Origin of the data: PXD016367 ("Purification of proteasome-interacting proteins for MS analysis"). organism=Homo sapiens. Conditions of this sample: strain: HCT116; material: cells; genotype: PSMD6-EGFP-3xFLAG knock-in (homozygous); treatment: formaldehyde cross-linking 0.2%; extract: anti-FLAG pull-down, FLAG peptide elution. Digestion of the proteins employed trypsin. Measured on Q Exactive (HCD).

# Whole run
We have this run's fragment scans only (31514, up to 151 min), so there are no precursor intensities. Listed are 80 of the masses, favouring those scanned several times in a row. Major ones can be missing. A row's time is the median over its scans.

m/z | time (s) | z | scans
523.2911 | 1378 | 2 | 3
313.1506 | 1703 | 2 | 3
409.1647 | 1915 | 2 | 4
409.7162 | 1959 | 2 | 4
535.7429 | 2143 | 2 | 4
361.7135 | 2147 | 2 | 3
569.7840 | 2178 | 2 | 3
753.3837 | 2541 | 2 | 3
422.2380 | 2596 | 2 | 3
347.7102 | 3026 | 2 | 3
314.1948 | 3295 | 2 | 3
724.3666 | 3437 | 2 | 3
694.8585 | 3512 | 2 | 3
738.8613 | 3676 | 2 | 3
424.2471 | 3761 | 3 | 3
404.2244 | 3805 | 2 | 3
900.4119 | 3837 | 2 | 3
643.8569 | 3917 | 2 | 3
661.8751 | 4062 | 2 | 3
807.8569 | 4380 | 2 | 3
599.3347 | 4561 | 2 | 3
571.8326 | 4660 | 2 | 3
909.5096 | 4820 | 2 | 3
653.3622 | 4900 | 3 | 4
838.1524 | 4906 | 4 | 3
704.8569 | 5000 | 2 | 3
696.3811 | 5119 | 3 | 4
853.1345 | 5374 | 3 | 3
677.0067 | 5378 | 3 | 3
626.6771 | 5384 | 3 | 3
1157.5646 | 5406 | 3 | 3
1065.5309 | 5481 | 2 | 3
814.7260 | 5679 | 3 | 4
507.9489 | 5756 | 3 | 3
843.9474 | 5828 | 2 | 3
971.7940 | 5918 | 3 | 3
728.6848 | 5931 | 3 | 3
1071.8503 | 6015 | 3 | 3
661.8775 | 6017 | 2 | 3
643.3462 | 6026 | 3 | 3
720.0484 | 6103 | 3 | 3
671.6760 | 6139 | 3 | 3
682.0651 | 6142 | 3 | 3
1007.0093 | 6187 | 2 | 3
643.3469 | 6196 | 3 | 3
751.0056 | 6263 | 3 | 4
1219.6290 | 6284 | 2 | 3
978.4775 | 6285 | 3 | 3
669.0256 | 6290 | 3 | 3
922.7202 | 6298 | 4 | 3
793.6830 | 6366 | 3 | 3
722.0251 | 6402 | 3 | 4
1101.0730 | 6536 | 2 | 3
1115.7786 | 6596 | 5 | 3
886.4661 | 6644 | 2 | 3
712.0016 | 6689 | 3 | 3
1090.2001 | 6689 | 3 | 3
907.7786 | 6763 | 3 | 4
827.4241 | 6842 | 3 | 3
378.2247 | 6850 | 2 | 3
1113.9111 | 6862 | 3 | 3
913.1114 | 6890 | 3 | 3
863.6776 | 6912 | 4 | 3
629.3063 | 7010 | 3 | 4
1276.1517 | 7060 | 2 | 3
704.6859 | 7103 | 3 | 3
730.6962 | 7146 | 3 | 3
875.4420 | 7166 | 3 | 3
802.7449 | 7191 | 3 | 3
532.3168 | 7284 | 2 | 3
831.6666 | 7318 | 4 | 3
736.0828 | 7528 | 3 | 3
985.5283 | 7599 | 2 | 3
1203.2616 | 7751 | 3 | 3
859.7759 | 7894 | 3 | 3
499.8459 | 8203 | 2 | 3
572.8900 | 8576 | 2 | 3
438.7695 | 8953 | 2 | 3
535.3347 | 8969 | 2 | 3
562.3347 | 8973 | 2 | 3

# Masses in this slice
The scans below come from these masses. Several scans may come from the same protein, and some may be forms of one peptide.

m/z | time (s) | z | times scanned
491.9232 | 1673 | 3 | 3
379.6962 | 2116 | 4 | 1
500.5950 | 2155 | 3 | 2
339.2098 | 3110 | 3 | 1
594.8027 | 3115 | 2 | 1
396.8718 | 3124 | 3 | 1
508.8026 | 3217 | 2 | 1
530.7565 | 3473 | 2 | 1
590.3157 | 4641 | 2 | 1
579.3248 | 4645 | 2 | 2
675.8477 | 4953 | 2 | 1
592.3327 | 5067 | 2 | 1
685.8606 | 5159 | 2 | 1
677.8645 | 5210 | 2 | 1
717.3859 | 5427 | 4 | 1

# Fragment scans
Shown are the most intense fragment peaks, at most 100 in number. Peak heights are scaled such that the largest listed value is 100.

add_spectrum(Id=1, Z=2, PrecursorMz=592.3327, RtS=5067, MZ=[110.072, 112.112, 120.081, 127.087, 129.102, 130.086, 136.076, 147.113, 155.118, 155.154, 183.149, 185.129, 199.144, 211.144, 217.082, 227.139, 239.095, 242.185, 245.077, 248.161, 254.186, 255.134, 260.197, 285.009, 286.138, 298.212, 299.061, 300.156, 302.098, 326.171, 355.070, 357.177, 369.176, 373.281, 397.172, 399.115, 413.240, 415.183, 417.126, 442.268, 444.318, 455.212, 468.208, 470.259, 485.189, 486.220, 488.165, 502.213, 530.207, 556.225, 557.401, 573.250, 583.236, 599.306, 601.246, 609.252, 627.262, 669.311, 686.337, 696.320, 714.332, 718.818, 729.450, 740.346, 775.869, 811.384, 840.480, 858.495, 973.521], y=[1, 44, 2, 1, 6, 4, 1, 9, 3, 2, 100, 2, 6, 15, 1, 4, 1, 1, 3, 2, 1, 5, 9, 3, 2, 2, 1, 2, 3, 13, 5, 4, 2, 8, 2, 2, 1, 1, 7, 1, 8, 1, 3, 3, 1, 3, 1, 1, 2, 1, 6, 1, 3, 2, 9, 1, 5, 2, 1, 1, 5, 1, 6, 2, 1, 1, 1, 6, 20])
Candidate sequences:
#1 (+26.02)-ALDEGDIALLK (85%)
Source protein: 26S proteasome regulatory subunit 7 (PSMC2, P35998)
Interpreted peaks: 147.113 -> y1, 260.197 -> y2, 373.281 -> y3, 444.318 -> y4, 557.401 -> y5, 729.450 -> y7, 858.495 -> y8, 973.521 -> y9, 211.144 -> b2, 326.171 -> b3, 455.212 -> b4, 627.262 -> b6, 740.346 -> b7, 811.384 -> b8, 129.102 -> y1-18, 130.086 -> y1-17, 242.185 -> y2-18, 840.480 -> y8-18, 609.252 -> b6-18, 183.149 -> a2, 185.129 -> internal IA, 217.082 -> internal DE-28, 245.077 -> internal DE, 286.138 -> internal GDI, 298.212 -> internal IAL, 300.156 -> internal DIA, 302.098 -> internal DEG, 357.177 -> internal GDIA, 413.240 -> internal DIAL, 415.183 -> internal LDEG, 417.126 -> internal DEGD

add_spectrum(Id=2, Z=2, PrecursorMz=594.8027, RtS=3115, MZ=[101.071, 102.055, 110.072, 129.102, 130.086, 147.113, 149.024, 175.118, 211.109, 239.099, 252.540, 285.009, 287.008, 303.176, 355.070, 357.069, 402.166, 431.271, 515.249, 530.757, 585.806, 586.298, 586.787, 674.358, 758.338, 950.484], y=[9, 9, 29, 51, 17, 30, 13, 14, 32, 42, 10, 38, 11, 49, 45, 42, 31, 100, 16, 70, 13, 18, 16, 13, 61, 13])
Candidate sequences:
#1 (+26.02)-PDYLGADQRK (85%)
Source protein: 26S proteasome regulatory subunit 7 (PSMC2, P35998)
Interpreted peaks: 147.113 -> y1, 431.271 -> y3, 674.358 -> y6, 402.166 -> b3, 515.249 -> b4, 758.338 -> b7, 129.102 -> y1-18, 130.086 -> y1-17, 211.109 -> a2, 101.071 -> imm Q

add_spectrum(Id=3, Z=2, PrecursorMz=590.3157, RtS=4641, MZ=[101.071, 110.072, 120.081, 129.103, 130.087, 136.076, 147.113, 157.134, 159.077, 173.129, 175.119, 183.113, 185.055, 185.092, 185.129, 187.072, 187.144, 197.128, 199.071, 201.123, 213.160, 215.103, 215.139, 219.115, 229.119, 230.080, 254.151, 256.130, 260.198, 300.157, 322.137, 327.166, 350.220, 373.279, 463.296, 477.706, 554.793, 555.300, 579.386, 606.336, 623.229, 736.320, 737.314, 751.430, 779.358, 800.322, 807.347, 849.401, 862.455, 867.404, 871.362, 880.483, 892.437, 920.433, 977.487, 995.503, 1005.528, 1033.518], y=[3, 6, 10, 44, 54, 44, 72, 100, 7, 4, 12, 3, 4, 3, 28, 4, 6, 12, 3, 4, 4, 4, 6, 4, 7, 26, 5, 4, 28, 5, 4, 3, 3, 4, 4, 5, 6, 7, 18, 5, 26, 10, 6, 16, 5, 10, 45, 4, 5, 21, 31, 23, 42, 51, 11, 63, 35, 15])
Compared with scan 1, this peptide measures about 4.03 Da lighter. Shared peaks include that scan's y1, y2 and y3. Moved by the same mass: scan 1's b6 to 623.229, b7 to 736.320, b8 to 807.347.
Candidate sequences:
#1 ALDEGDIALLK with a sodium ion in place of a proton (+21.982 Da) (unlocalised) (90%)
Source protein: 26S proteasome regulatory subunit 7 (PSMC2, P35998)
Interpreted peaks: 147.113 -> y1, 260.198 -> y2, 373.279 -> y3, 751.430 -> y7, 880.483 -> y8, 995.503 -> y9, 554.793 -> y10(2+), 185.129 -> b2, 300.157 -> b3, 623.229 -> b6, 736.320 -> b7, 807.347 -> b8, 920.433 -> b9, 1033.518 -> b10, 129.103 -> y1-18, 130.087 -> y1-17, 862.455 -> y8-18, 977.487 -> y9-18, 157.134 -> a2, 779.358 -> a8, 892.437 -> a9, 1005.528 -> a10, 159.077 -> internal EG-28, 187.072 -> internal EG, 201.123 -> internal LD-28, 229.119 -> internal LD, 322.137 -> internal D(+21.98)IA, 555.300 -> y10(2+)+i

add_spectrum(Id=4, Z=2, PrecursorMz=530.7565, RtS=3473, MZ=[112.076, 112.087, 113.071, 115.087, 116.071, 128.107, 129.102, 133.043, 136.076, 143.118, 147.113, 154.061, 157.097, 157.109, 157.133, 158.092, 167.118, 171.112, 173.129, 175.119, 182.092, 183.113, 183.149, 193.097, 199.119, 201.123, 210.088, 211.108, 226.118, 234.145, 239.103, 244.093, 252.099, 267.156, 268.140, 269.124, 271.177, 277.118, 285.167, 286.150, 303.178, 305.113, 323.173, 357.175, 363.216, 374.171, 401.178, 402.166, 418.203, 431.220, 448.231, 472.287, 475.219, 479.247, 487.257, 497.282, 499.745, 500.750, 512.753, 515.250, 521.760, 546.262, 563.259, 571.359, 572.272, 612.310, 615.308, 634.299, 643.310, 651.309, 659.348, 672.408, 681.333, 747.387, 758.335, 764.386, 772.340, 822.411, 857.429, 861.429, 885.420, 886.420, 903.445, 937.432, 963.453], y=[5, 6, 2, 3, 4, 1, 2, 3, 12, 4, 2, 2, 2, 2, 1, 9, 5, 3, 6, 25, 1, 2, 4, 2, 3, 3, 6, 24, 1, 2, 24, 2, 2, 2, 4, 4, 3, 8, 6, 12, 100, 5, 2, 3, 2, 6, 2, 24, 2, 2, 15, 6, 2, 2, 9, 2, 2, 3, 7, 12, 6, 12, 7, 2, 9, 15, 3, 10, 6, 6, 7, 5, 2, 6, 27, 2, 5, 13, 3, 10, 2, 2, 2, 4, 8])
Compared with scan 2, this peptide measures about 128.09 Da lighter. Recurring here: scan 2's b3, b4 and b7. Moved by the same mass: that scan's y3 to 303.178 (y2 here), y6 to 546.262 (y5 here).
Candidate sequences:
#1 (+26.02)-PDYLGADQR (85%)
Source protein: 26S proteasome regulatory subunit 7 (PSMC2, P35998)
Interpreted peaks: 175.119 -> y1, 303.178 -> y2, 418.203 -> y3, 546.262 -> y5, 659.348 -> y6, 822.411 -> y7, 937.432 -> y8, 239.103 -> b2, 402.166 -> b3, 515.250 -> b4, 572.272 -> b5, 643.310 -> b6, 758.335 -> b7, 157.109 -> y1-18, 158.092 -> y1-17, 285.167 -> y2-18, 286.150 -> y2-17, 401.178 -> y3-17, 211.108 -> a2, 374.171 -> a3, 487.257 -> a4, 143.118 -> internal LG-28, 171.112 -> internal LG, 244.093 -> internal DQ, 357.175 -> internal LGAD, 112.087 -> imm R-17, 136.076 -> imm Y

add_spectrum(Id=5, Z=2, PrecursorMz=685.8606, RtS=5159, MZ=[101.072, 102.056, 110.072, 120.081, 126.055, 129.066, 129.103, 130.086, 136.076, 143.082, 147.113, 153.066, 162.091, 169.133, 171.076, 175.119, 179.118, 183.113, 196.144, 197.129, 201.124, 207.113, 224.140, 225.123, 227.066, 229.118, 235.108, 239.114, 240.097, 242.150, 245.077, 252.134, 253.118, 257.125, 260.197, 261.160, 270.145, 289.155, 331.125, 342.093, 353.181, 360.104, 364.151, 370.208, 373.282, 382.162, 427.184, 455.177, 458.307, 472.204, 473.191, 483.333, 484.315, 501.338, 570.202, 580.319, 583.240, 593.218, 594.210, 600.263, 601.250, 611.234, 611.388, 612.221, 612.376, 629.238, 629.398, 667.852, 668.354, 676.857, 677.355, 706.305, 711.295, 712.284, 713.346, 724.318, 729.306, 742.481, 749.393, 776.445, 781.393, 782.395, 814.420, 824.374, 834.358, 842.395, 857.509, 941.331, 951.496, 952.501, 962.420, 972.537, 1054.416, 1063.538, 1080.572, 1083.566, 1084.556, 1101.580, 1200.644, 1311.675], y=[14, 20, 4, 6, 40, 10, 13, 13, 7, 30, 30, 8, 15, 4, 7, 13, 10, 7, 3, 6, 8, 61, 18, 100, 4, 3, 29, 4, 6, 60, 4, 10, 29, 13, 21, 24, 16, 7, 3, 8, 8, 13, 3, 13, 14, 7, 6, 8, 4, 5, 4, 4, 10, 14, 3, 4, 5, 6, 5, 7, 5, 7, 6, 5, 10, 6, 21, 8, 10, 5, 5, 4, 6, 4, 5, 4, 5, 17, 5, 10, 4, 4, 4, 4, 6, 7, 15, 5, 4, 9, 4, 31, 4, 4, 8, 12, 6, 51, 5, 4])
Candidate sequences:
#1 (+42.01)-QVEDDIQQLLK (85%)
Source protein: 26S proteasome regulatory subunit 7 (PSMC2, P35998)
Interpreted peaks: 147.113 -> y1, 260.197 -> y2, 373.282 -> y3, 501.338 -> y4, 629.398 -> y5, 742.481 -> y6, 857.509 -> y7, 972.537 -> y8, 1101.580 -> y9, 1200.644 -> y10, 171.076 -> b1, 270.145 -> b2, 629.238 -> b5, 129.103 -> y1-18, 130.086 -> y1-17, 484.315 -> y4-17, 612.376 -> y5-17, 1083.566 -> y9-18, 1084.556 -> y9-17, 252.134 -> b2-18, 253.118 -> b2-17, 382.162 -> b3-17, 611.234 -> b5-18, 612.221 -> b5-17, 724.318 -> b6-18, 143.082 -> a1, 242.150 -> a2, 601.250 -> a5, 676.857 -> p-18(2+), 677.355 -> p-17(2+), 342.093 -> internal EDD-18, 360.104 -> internal EDD, 370.208 -> internal IQQ, 472.204 -> internal DDIQ, 473.191 -> internal EDDI, 101.072 -> imm Q, 102.056 -> imm E

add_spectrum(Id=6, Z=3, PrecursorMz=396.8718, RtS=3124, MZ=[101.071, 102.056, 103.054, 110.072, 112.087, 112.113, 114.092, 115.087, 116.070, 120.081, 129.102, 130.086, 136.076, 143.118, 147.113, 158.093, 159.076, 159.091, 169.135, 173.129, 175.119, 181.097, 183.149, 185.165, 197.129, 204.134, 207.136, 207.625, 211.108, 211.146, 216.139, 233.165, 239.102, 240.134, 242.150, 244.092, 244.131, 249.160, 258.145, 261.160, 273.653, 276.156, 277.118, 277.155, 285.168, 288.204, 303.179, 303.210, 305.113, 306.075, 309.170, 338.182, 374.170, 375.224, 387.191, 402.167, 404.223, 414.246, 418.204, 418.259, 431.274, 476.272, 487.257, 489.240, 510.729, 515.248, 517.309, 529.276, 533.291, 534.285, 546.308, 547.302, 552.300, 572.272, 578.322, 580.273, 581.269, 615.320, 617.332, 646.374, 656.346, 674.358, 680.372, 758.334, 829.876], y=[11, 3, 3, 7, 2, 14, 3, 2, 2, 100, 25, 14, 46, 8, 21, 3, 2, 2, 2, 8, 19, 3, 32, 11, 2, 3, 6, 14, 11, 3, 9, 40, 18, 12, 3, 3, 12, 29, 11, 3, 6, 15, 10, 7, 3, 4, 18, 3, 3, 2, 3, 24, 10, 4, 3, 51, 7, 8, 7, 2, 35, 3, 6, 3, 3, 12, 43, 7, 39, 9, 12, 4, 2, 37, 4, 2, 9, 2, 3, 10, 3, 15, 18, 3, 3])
The same neutral mass as scan 2, at another charge and at about the same time. Recurring here: that scan's b3, b4, b7, y1, y3 and y6.
Candidate sequences:
#1 (+26.02)-PDYLGADQRK (90%)
Source protein: 26S proteasome regulatory subunit 7 (PSMC2, P35998)
Interpreted peaks: 147.113 -> y1, 303.210 -> y2, 431.274 -> y3, 216.139 -> y3(2+), 273.653 -> y4(2+), 617.332 -> y5, 309.170 -> y5(2+), 674.358 -> y6, 239.102 -> b2, 402.167 -> b3, 515.248 -> b4, 572.272 -> b5, 758.334 -> b7, 129.102 -> y1-18, 130.086 -> y1-17, 414.246 -> y3-17, 207.625 -> y3-17(2+), 529.276 -> y4-17, 656.346 -> y6-18, 211.108 -> a2, 374.170 -> a3, 487.257 -> a4, 242.150 -> internal LGA, 244.092 -> internal GAD, 101.071 -> imm Q, 112.087 -> imm R-17, 136.076 -> imm Y

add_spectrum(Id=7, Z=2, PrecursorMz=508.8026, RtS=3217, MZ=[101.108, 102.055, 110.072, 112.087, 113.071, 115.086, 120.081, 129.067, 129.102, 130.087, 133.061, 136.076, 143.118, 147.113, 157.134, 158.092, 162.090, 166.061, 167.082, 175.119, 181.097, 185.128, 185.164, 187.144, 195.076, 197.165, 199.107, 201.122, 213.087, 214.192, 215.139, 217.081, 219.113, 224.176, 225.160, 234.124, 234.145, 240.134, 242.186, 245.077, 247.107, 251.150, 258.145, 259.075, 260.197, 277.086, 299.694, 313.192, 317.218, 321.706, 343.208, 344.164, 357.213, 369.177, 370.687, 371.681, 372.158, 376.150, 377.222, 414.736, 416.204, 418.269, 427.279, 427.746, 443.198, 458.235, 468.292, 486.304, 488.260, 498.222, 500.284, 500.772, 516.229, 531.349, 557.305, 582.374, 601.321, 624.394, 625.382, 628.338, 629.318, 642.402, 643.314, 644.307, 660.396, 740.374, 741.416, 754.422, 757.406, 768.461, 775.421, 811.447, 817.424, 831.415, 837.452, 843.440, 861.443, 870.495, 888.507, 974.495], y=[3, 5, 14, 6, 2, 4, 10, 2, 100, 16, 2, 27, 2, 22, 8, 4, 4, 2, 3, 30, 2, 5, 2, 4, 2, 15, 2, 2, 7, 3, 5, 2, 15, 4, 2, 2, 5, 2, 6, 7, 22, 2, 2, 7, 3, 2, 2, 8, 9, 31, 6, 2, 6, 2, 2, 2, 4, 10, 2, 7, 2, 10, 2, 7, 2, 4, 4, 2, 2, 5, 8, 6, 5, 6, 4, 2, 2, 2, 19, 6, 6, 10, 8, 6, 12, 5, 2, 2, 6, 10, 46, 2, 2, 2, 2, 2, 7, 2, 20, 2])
Candidate sequences:
#1 KIN(+0.98)ELTGIK (99%)
Source protein: 26S proteasome regulatory subunit 7 (PSMC2, P35998)
Interpreted peaks: 147.113 -> y1, 260.197 -> y2, 317.218 -> y3, 418.269 -> y4, 531.349 -> y5, 660.396 -> y6, 775.421 -> y7, 888.507 -> y8, 242.186 -> b2, 357.213 -> b3, 757.406 -> b7, 870.495 -> b8, 129.102 -> y1-18, 130.087 -> y1-17, 201.122 -> y4-17(2+), 224.176 -> b2-18, 225.160 -> b2-17, 740.374 -> b7-17, 101.108 -> a1, 214.192 -> a2, 500.284 -> p-17(2+), 102.055 -> imm E

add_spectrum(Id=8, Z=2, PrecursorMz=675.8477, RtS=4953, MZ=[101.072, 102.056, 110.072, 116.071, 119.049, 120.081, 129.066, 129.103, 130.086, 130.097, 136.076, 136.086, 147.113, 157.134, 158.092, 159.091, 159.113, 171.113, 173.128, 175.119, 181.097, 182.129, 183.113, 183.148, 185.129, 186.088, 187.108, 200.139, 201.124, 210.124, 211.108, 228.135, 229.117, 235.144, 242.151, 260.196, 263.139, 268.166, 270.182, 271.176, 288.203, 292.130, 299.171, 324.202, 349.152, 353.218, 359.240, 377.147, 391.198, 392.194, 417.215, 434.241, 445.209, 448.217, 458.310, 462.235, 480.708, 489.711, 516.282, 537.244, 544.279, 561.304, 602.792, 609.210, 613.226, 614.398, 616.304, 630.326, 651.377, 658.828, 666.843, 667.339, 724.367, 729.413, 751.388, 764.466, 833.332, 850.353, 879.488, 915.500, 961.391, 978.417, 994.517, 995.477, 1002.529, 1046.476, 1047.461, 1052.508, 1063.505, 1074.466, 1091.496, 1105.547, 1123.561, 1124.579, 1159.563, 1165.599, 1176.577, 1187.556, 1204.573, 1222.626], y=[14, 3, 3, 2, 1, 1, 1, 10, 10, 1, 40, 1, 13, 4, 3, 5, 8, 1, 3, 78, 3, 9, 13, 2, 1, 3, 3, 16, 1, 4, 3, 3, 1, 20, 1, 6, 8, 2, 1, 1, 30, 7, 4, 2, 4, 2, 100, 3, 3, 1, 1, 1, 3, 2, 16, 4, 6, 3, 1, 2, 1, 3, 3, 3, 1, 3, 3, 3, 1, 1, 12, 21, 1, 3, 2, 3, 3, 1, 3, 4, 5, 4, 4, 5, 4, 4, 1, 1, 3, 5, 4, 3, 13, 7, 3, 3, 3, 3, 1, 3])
Against scan 5, this peptide measures about 20.03 Da lighter. The peaks in common include that scan's y1 and y2. Shifted by that mass: that scan's b5 to 609.210.
Candidate sequences:
#1 QVEDDIQQLLK with a sodium ion in place of a proton (+21.982 Da) (unlocalised) (90%)
Source protein: 26S proteasome regulatory subunit 7 (PSMC2, P35998)
Interpreted peaks: 147.113 -> y1, 260.196 -> y2, 879.488 -> y7, 994.517 -> y8, 1123.561 -> y9, 1222.626 -> y10, 228.135 -> b2, 609.210 -> b5, 850.353 -> b7, 978.417 -> b8, 1091.496 -> b9, 1204.573 -> b10, 129.103 -> y1-18, 130.086 -> y1-17, 1105.547 -> y9-18, 210.124 -> b2-18, 211.108 -> b2-17, 833.332 -> b7-17, 961.391 -> b8-17, 1074.466 -> b9-17, 1187.556 -> b10-17, 101.072 -> a1, 200.139 -> a2, 1063.505 -> a9, 666.843 -> p-18(2+), 667.339 -> p-17(2+), 102.056 -> imm E

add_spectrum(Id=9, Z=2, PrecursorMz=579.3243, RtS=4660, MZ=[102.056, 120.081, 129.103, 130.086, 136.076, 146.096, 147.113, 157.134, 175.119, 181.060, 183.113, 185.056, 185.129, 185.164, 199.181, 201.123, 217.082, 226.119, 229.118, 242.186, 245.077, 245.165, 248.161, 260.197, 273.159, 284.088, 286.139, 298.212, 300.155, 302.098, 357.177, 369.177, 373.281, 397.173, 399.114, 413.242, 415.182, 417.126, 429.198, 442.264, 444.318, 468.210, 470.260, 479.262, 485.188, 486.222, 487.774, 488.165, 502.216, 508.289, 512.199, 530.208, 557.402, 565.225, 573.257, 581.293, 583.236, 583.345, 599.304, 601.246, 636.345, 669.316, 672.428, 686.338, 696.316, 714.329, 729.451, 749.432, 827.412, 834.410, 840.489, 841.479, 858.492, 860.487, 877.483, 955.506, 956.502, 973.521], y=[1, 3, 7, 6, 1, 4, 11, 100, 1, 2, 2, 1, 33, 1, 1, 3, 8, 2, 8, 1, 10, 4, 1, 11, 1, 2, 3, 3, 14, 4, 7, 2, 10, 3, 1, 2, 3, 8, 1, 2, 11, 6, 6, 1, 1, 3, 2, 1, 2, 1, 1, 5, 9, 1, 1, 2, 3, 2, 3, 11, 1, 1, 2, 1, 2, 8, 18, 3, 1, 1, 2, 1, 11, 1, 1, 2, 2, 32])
Compared with scan 3, this peptide measures about 21.98 Da lighter. The peaks in common include that scan's b2, b3, y1, y2 and y3. Moved by the same mass: that scan's b6 to 601.246, b7 to 714.329, y7 to 729.451, y8 to 858.492, y9 to 973.521.
Candidate sequences:
#1 ALDEGDIALLK (99%)
Source protein: 26S proteasome regulatory subunit 7 (PSMC2, P35998)
Interpreted peaks: 147.113 -> y1, 260.197 -> y2, 373.281 -> y3, 444.318 -> y4, 557.402 -> y5, 672.428 -> y6, 729.451 -> y7, 858.492 -> y8, 973.521 -> y9, 185.129 -> b2, 300.155 -> b3, 429.198 -> b4, 486.222 -> b5, 601.246 -> b6, 714.329 -> b7, 129.103 -> y1-18, 130.086 -> y1-17, 242.186 -> y2-18, 840.489 -> y8-18, 955.506 -> y9-18, 956.502 -> y9-17, 468.210 -> b5-18, 583.236 -> b6-18, 696.316 -> b7-18, 157.134 -> a2, 686.338 -> a7, 201.123 -> internal LD-28, 217.082 -> internal DE-28, 229.118 -> internal LD, 245.077 -> internal DE, 284.088 -> internal DEG-18, 286.139 -> internal GDI, 298.212 -> internal IAL, 302.098 -> internal DEG, 357.177 -> internal GDIA, 413.242 -> internal DIAL, 415.182 -> internal LDEG, 417.126 -> internal DEGD, 102.056 -> imm E

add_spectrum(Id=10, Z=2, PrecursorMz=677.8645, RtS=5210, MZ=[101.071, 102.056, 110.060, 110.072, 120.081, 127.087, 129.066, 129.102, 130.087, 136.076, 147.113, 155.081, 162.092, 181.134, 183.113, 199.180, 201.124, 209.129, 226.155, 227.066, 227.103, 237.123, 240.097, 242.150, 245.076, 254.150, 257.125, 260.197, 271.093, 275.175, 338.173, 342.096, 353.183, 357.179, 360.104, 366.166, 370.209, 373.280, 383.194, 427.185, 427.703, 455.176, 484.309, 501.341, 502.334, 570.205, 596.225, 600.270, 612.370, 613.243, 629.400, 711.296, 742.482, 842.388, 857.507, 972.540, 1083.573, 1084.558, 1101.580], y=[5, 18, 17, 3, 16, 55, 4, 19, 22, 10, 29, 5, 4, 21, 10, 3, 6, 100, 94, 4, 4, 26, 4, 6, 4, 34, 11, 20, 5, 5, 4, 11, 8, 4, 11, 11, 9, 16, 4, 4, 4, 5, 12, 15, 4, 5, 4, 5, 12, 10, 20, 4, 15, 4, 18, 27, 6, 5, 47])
Relative to scan 8, the neutral mass is about 4.03 Da heavier. The peaks in common include scan 8's y1 and y2. Moved by the same mass: that scan's b5 to 613.243.
Candidate sequences:
#1 (+26.02)-QVEDDIQQLLK (80%)
Source protein: 26S proteasome regulatory subunit 7 (PSMC2, P35998), if the peptide is right
Interpreted peaks: 147.113 -> y1, 260.197 -> y2, 373.280 -> y3, 501.341 -> y4, 629.400 -> y5, 742.482 -> y6, 857.507 -> y7, 972.540 -> y8, 1101.580 -> y9, 155.081 -> b1, 254.150 -> b2, 383.194 -> b3, 613.243 -> b5, 129.102 -> y1-18, 130.087 -> y1-17, 484.309 -> y4-17, 612.370 -> y5-17, 1083.573 -> y9-18, 1084.558 -> y9-17, 237.123 -> b2-17, 366.166 -> b3-17, 596.225 -> b5-17, 127.087 -> a1, 226.155 -> a2, 227.066 -> internal ED-18, 242.150 -> internal IQ, 245.076 -> internal ED, 257.125 -> internal QQ, 342.096 -> internal EDD-18, 357.179 -> internal DIQ, 360.104 -> internal EDD, 370.209 -> internal IQQ, 101.071 -> imm Q, 102.056 -> imm E

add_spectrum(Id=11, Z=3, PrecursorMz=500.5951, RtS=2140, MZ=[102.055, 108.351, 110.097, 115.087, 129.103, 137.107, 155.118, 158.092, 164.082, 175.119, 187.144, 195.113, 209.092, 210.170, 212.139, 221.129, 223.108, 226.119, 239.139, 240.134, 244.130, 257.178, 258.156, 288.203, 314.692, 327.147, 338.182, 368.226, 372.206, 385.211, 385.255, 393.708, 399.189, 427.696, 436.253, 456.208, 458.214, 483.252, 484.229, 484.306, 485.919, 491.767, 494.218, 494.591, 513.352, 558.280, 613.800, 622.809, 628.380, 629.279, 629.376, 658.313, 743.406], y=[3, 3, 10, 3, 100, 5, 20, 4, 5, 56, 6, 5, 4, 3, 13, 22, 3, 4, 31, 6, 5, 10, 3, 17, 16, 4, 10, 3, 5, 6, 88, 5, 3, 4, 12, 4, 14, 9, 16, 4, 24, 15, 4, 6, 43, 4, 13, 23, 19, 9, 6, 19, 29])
Candidate sequences:
#1 (+26.02)-TKEDEKDDKPIR (90%)
Source protein: 26S proteasome regulatory subunit 7 (PSMC2, P35998)
Interpreted peaks: 175.119 -> y1, 288.203 -> y2, 385.255 -> y3, 513.352 -> y4, 257.178 -> y4(2+), 628.380 -> y5, 314.692 -> y5(2+), 743.406 -> y6, 372.206 -> y6(2+), 436.253 -> y7(2+), 558.280 -> y9(2+), 622.809 -> y10(2+), 385.211 -> b3, 629.279 -> b5, 494.218 -> b8(2+), 158.092 -> y1-17, 368.226 -> y3-17, 491.767 -> y8-18(2+), 613.800 -> y10-18(2+), 239.139 -> b2-17, 427.696 -> b7-18(2+), 494.591 -> p-18(3+), 244.130 -> internal KD, 456.208 -> internal DDKP, 102.055 -> imm E

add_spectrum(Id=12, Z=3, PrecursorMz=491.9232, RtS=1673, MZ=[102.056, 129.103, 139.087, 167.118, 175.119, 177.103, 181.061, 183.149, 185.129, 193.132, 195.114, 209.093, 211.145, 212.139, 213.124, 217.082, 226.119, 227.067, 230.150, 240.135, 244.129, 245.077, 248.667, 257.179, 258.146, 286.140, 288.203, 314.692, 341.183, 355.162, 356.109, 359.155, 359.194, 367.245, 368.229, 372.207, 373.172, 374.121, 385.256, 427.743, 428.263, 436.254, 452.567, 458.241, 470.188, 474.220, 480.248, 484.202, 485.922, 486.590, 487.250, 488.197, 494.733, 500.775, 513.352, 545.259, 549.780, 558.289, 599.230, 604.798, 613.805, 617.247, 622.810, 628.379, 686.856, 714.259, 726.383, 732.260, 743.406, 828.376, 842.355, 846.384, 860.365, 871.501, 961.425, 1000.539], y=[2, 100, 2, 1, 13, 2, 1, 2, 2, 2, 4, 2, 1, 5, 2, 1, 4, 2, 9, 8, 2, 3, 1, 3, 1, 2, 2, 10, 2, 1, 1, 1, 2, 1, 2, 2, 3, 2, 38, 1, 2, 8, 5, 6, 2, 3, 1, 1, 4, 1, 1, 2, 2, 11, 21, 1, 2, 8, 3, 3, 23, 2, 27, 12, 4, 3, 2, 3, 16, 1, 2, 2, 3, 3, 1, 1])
Against scan 11, this peptide measures about 26.02 Da lighter. The peaks in common include scan 11's y4(2+), y5, y5(2+), y6, y6(2+), y7(2+), y9(2+) and y10(2+). Shifted by that mass: that scan's b3 to 359.194.
Candidate sequences:
#1 TKEDEKDDKPIR (99%)
Source protein: 26S proteasome regulatory subunit 7 (PSMC2, P35998)
Interpreted peaks: 175.119 -> y1, 288.203 -> y2, 385.256 -> y3, 193.132 -> y3(2+), 513.352 -> y4, 257.179 -> y4(2+), 628.379 -> y5, 314.692 -> y5(2+), 743.406 -> y6, 372.207 -> y6(2+), 871.501 -> y7, 436.254 -> y7(2+), 1000.539 -> y8, 500.775 -> y8(2+), 558.289 -> y9(2+), 622.810 -> y10(2+), 686.856 -> y11(2+), 458.241 -> y11(3+), 230.150 -> b2, 359.194 -> b3, 474.220 -> b4, 846.384 -> b7, 545.259 -> b9(2+), 367.245 -> y3-18, 368.229 -> y3-17, 248.667 -> y4-17(2+), 726.383 -> y6-17, 427.743 -> y7-17(2+), 549.780 -> y9-17(2+), 613.805 -> y10-18(2+), 212.139 -> b2-18, 213.124 -> b2-17, 341.183 -> b3-18, 828.376 -> b7-18, 485.922 -> p-18(3+), 183.149 -> internal PI-28, 211.145 -> internal PI, 217.082 -> internal ED-28, 227.067 -> internal ED-18, 240.135 -> internal KE-18, 244.129 -> internal KD, 245.077 -> internal ED, 258.146 -> internal KE, 355.162 -> internal KED-18, 356.109 -> internal EDE-18, 359.155 -> internal KDD, 373.172 -> internal KED, 374.121 -> internal EDE, 487.250 -> internal KDDK, 488.197 -> internal DEKD, 102.056 -> imm E

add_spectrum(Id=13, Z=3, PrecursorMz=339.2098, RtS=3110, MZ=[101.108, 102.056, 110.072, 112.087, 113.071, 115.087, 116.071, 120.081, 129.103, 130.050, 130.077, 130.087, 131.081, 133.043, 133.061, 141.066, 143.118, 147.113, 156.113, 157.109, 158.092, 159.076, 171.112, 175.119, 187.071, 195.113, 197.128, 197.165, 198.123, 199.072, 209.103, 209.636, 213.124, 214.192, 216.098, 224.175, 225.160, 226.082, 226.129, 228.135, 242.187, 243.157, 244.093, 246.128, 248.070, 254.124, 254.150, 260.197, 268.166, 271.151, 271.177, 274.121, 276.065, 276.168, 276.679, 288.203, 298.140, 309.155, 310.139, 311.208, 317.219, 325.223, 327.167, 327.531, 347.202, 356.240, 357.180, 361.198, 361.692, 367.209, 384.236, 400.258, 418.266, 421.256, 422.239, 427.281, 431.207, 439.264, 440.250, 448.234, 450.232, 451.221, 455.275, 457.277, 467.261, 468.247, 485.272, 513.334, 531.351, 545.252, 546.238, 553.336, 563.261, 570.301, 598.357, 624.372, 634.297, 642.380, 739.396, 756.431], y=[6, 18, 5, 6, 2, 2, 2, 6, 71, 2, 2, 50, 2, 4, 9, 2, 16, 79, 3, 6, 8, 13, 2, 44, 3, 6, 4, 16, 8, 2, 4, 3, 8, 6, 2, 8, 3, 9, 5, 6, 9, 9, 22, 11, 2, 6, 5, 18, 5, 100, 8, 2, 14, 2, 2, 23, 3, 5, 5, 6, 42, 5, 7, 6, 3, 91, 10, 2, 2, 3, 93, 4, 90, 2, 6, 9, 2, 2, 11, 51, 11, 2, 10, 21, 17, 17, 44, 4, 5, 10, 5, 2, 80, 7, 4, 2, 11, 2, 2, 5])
Compared with scan 7, the neutral mass is about 0.98 Da lighter. Shared peaks include that scan's b2, y1, y2, y3, y4 and y5. Shifted by that mass: scan 7's b7 to 756.431.
Candidate sequences:
#1 KINELTGIK (99%)
Source protein: 26S proteasome regulatory subunit 7 (PSMC2, P35998)
Interpreted peaks: 147.113 -> y1, 260.197 -> y2, 317.219 -> y3, 418.266 -> y4, 209.636 -> y4(2+), 531.351 -> y5, 242.187 -> b2, 485.272 -> b4, 598.357 -> b5, 756.431 -> b7, 129.103 -> y1-18, 130.087 -> y1-17, 400.258 -> y4-18, 642.380 -> y6-18, 224.175 -> b2-18, 225.160 -> b2-17, 467.261 -> b4-18, 468.247 -> b4-17, 739.396 -> b7-17, 101.108 -> a1, 214.192 -> a2, 457.277 -> a4, 357.180 -> internal INE, 102.056 -> imm E
Another precursor seems to contribute: RNLADC(+57.02)LR (3+), giving 175.119 -> y1, 271.151 -> b2, 288.203 -> y2, 384.236 -> b3, 448.234 -> y3, 455.275 -> b4, 563.261 -> y4, 570.301 -> b5, 634.297 -> y5

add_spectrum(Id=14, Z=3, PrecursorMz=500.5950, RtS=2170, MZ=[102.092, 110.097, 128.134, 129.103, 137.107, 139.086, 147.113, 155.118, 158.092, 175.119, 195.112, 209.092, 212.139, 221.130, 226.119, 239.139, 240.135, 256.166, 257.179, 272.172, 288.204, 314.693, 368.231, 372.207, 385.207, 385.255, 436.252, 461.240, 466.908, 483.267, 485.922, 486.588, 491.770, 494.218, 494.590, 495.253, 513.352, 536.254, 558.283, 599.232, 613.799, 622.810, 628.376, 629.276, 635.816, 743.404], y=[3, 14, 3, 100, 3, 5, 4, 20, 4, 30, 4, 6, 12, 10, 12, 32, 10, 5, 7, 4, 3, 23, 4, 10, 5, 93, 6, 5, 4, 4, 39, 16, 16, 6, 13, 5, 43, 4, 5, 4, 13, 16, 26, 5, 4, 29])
The same precursor as scan 11. Recurring here: that scan's y4(2+), y5, y5(2+), y6, y6(2+), y7(2+), y9(2+) and y10(2+).
Candidate sequences:
#1 (+26.02)-TKEDEKDDKPIR (85%)
Source protein: 26S proteasome regulatory subunit 7 (PSMC2, P35998)
Interpreted peaks: 175.119 -> y1, 288.204 -> y2, 385.255 -> y3, 513.352 -> y4, 257.179 -> y4(2+), 628.376 -> y5, 314.693 -> y5(2+), 743.404 -> y6, 372.207 -> y6(2+), 436.252 -> y7(2+), 558.283 -> y9(2+), 622.810 -> y10(2+), 256.166 -> b2, 385.207 -> b3, 629.276 -> b5, 494.218 -> b8(2+), 158.092 -> y1-17, 368.231 -> y3-17, 491.770 -> y8-18(2+), 613.799 -> y10-18(2+), 239.139 -> b2-17, 494.590 -> p-18(3+)

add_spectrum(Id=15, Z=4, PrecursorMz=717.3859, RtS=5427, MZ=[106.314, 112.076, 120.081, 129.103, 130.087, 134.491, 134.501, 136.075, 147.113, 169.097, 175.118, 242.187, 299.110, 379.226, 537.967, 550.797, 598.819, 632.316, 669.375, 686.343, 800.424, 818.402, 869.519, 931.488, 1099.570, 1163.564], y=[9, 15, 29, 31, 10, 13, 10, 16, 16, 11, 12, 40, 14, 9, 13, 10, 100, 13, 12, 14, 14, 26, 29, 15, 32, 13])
Candidate sequences:
#1 KINELTGIKESDTGLAPPALWDLAADK (90%)
Source protein: 26S proteasome regulatory subunit 7 (PSMC2, P35998)
Interpreted peaks: 147.113 -> y1, 632.316 -> y6, 818.402 -> y7, 931.488 -> y8, 1099.570 -> y10, 598.819 -> y11(2+), 242.187 -> b2, 869.519 -> b8, 800.424 -> b15(2+), 129.103 -> y1-18, 130.087 -> y1-17, 169.097 -> internal AP

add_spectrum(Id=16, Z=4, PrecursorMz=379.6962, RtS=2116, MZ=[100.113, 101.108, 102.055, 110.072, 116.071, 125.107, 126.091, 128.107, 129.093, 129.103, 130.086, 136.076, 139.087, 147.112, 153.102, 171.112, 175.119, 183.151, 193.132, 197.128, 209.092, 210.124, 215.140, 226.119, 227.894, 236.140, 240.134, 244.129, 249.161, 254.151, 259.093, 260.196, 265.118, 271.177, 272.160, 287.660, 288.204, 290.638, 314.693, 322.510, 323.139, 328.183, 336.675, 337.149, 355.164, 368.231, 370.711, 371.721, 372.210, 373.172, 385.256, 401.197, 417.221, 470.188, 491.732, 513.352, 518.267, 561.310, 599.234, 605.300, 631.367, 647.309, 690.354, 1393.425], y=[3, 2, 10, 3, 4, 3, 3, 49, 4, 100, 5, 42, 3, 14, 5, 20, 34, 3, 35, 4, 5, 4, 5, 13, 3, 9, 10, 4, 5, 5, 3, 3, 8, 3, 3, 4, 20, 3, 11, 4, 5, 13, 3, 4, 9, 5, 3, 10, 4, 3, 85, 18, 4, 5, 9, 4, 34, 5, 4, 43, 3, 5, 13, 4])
Compared with scan 12, this peptide measures about 42.01 Da heavier. Recurring here: scan 12's y1, y2, y3, y3(2+), y4, y5(2+) and y6(2+). Moved by the same mass: scan 12's b2 to 272.160.
Candidate sequences:
#1 (+42.01)-TKEDEKDDKPIR (90%)
Source protein: 26S proteasome regulatory subunit 7 (PSMC2, P35998)
Interpreted peaks: 175.119 -> y1, 288.204 -> y2, 385.256 -> y3, 193.132 -> y3(2+), 513.352 -> y4, 314.693 -> y5(2+), 372.210 -> y6(2+), 272.160 -> b2, 323.139 -> b5(2+), 271.177 -> y2-17, 368.231 -> y3-17, 254.151 -> b2-18, 116.071 -> a1, 355.164 -> internal KED-18, 373.172 -> internal KED, 101.108 -> imm K, 102.055 -> imm E

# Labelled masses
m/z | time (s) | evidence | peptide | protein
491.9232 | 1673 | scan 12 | TKEDEKDDKPIR | PSMC2
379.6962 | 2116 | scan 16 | (+42.01)-TKEDEKDDKPIR | PSMC2
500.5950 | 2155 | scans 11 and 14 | (+26.02)-TKEDEKDDKPIR | PSMC2
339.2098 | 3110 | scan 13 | KINELTGIK | PSMC2
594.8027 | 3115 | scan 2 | (+26.02)-PDYLGADQRK | PSMC2
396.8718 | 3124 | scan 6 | (+26.02)-PDYLGADQRK | PSMC2
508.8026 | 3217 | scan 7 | KIN(+0.98)ELTGIK | PSMC2
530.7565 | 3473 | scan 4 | (+26.02)-PDYLGADQR | PSMC2
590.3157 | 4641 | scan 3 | ALDEGDIALLK and a sodium ion in place of a proton (+21.982 Da), position not fixed by the fragments | PSMC2
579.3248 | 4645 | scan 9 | ALDEGDIALLK | PSMC2
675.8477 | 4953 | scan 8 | QVEDDIQQLLK and a sodium ion in place of a proton (+21.982 Da), position not fixed by the fragments | PSMC2
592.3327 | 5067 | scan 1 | (+26.02)-ALDEGDIALLK | PSMC2
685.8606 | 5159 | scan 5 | (+42.01)-QVEDDIQQLLK | PSMC2
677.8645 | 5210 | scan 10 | (+26.02)-QVEDDIQQLLK (uncertain) | PSMC2, if the peptide is right
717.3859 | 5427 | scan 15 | KINELTGIKESDTGLAPPALWDLAADK | PSMC2

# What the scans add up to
- Scans 1, 2, 3, 4, 5, 6, 7, 8, 9, 11, 12, 13, 14, 15 and 16: 7 peptides of 26S proteasome regulatory subunit 7 (PSMC2, P35998). These scans cover residues 2-34 and 47-84 of its 433 residues. Scan 10 may belong here too.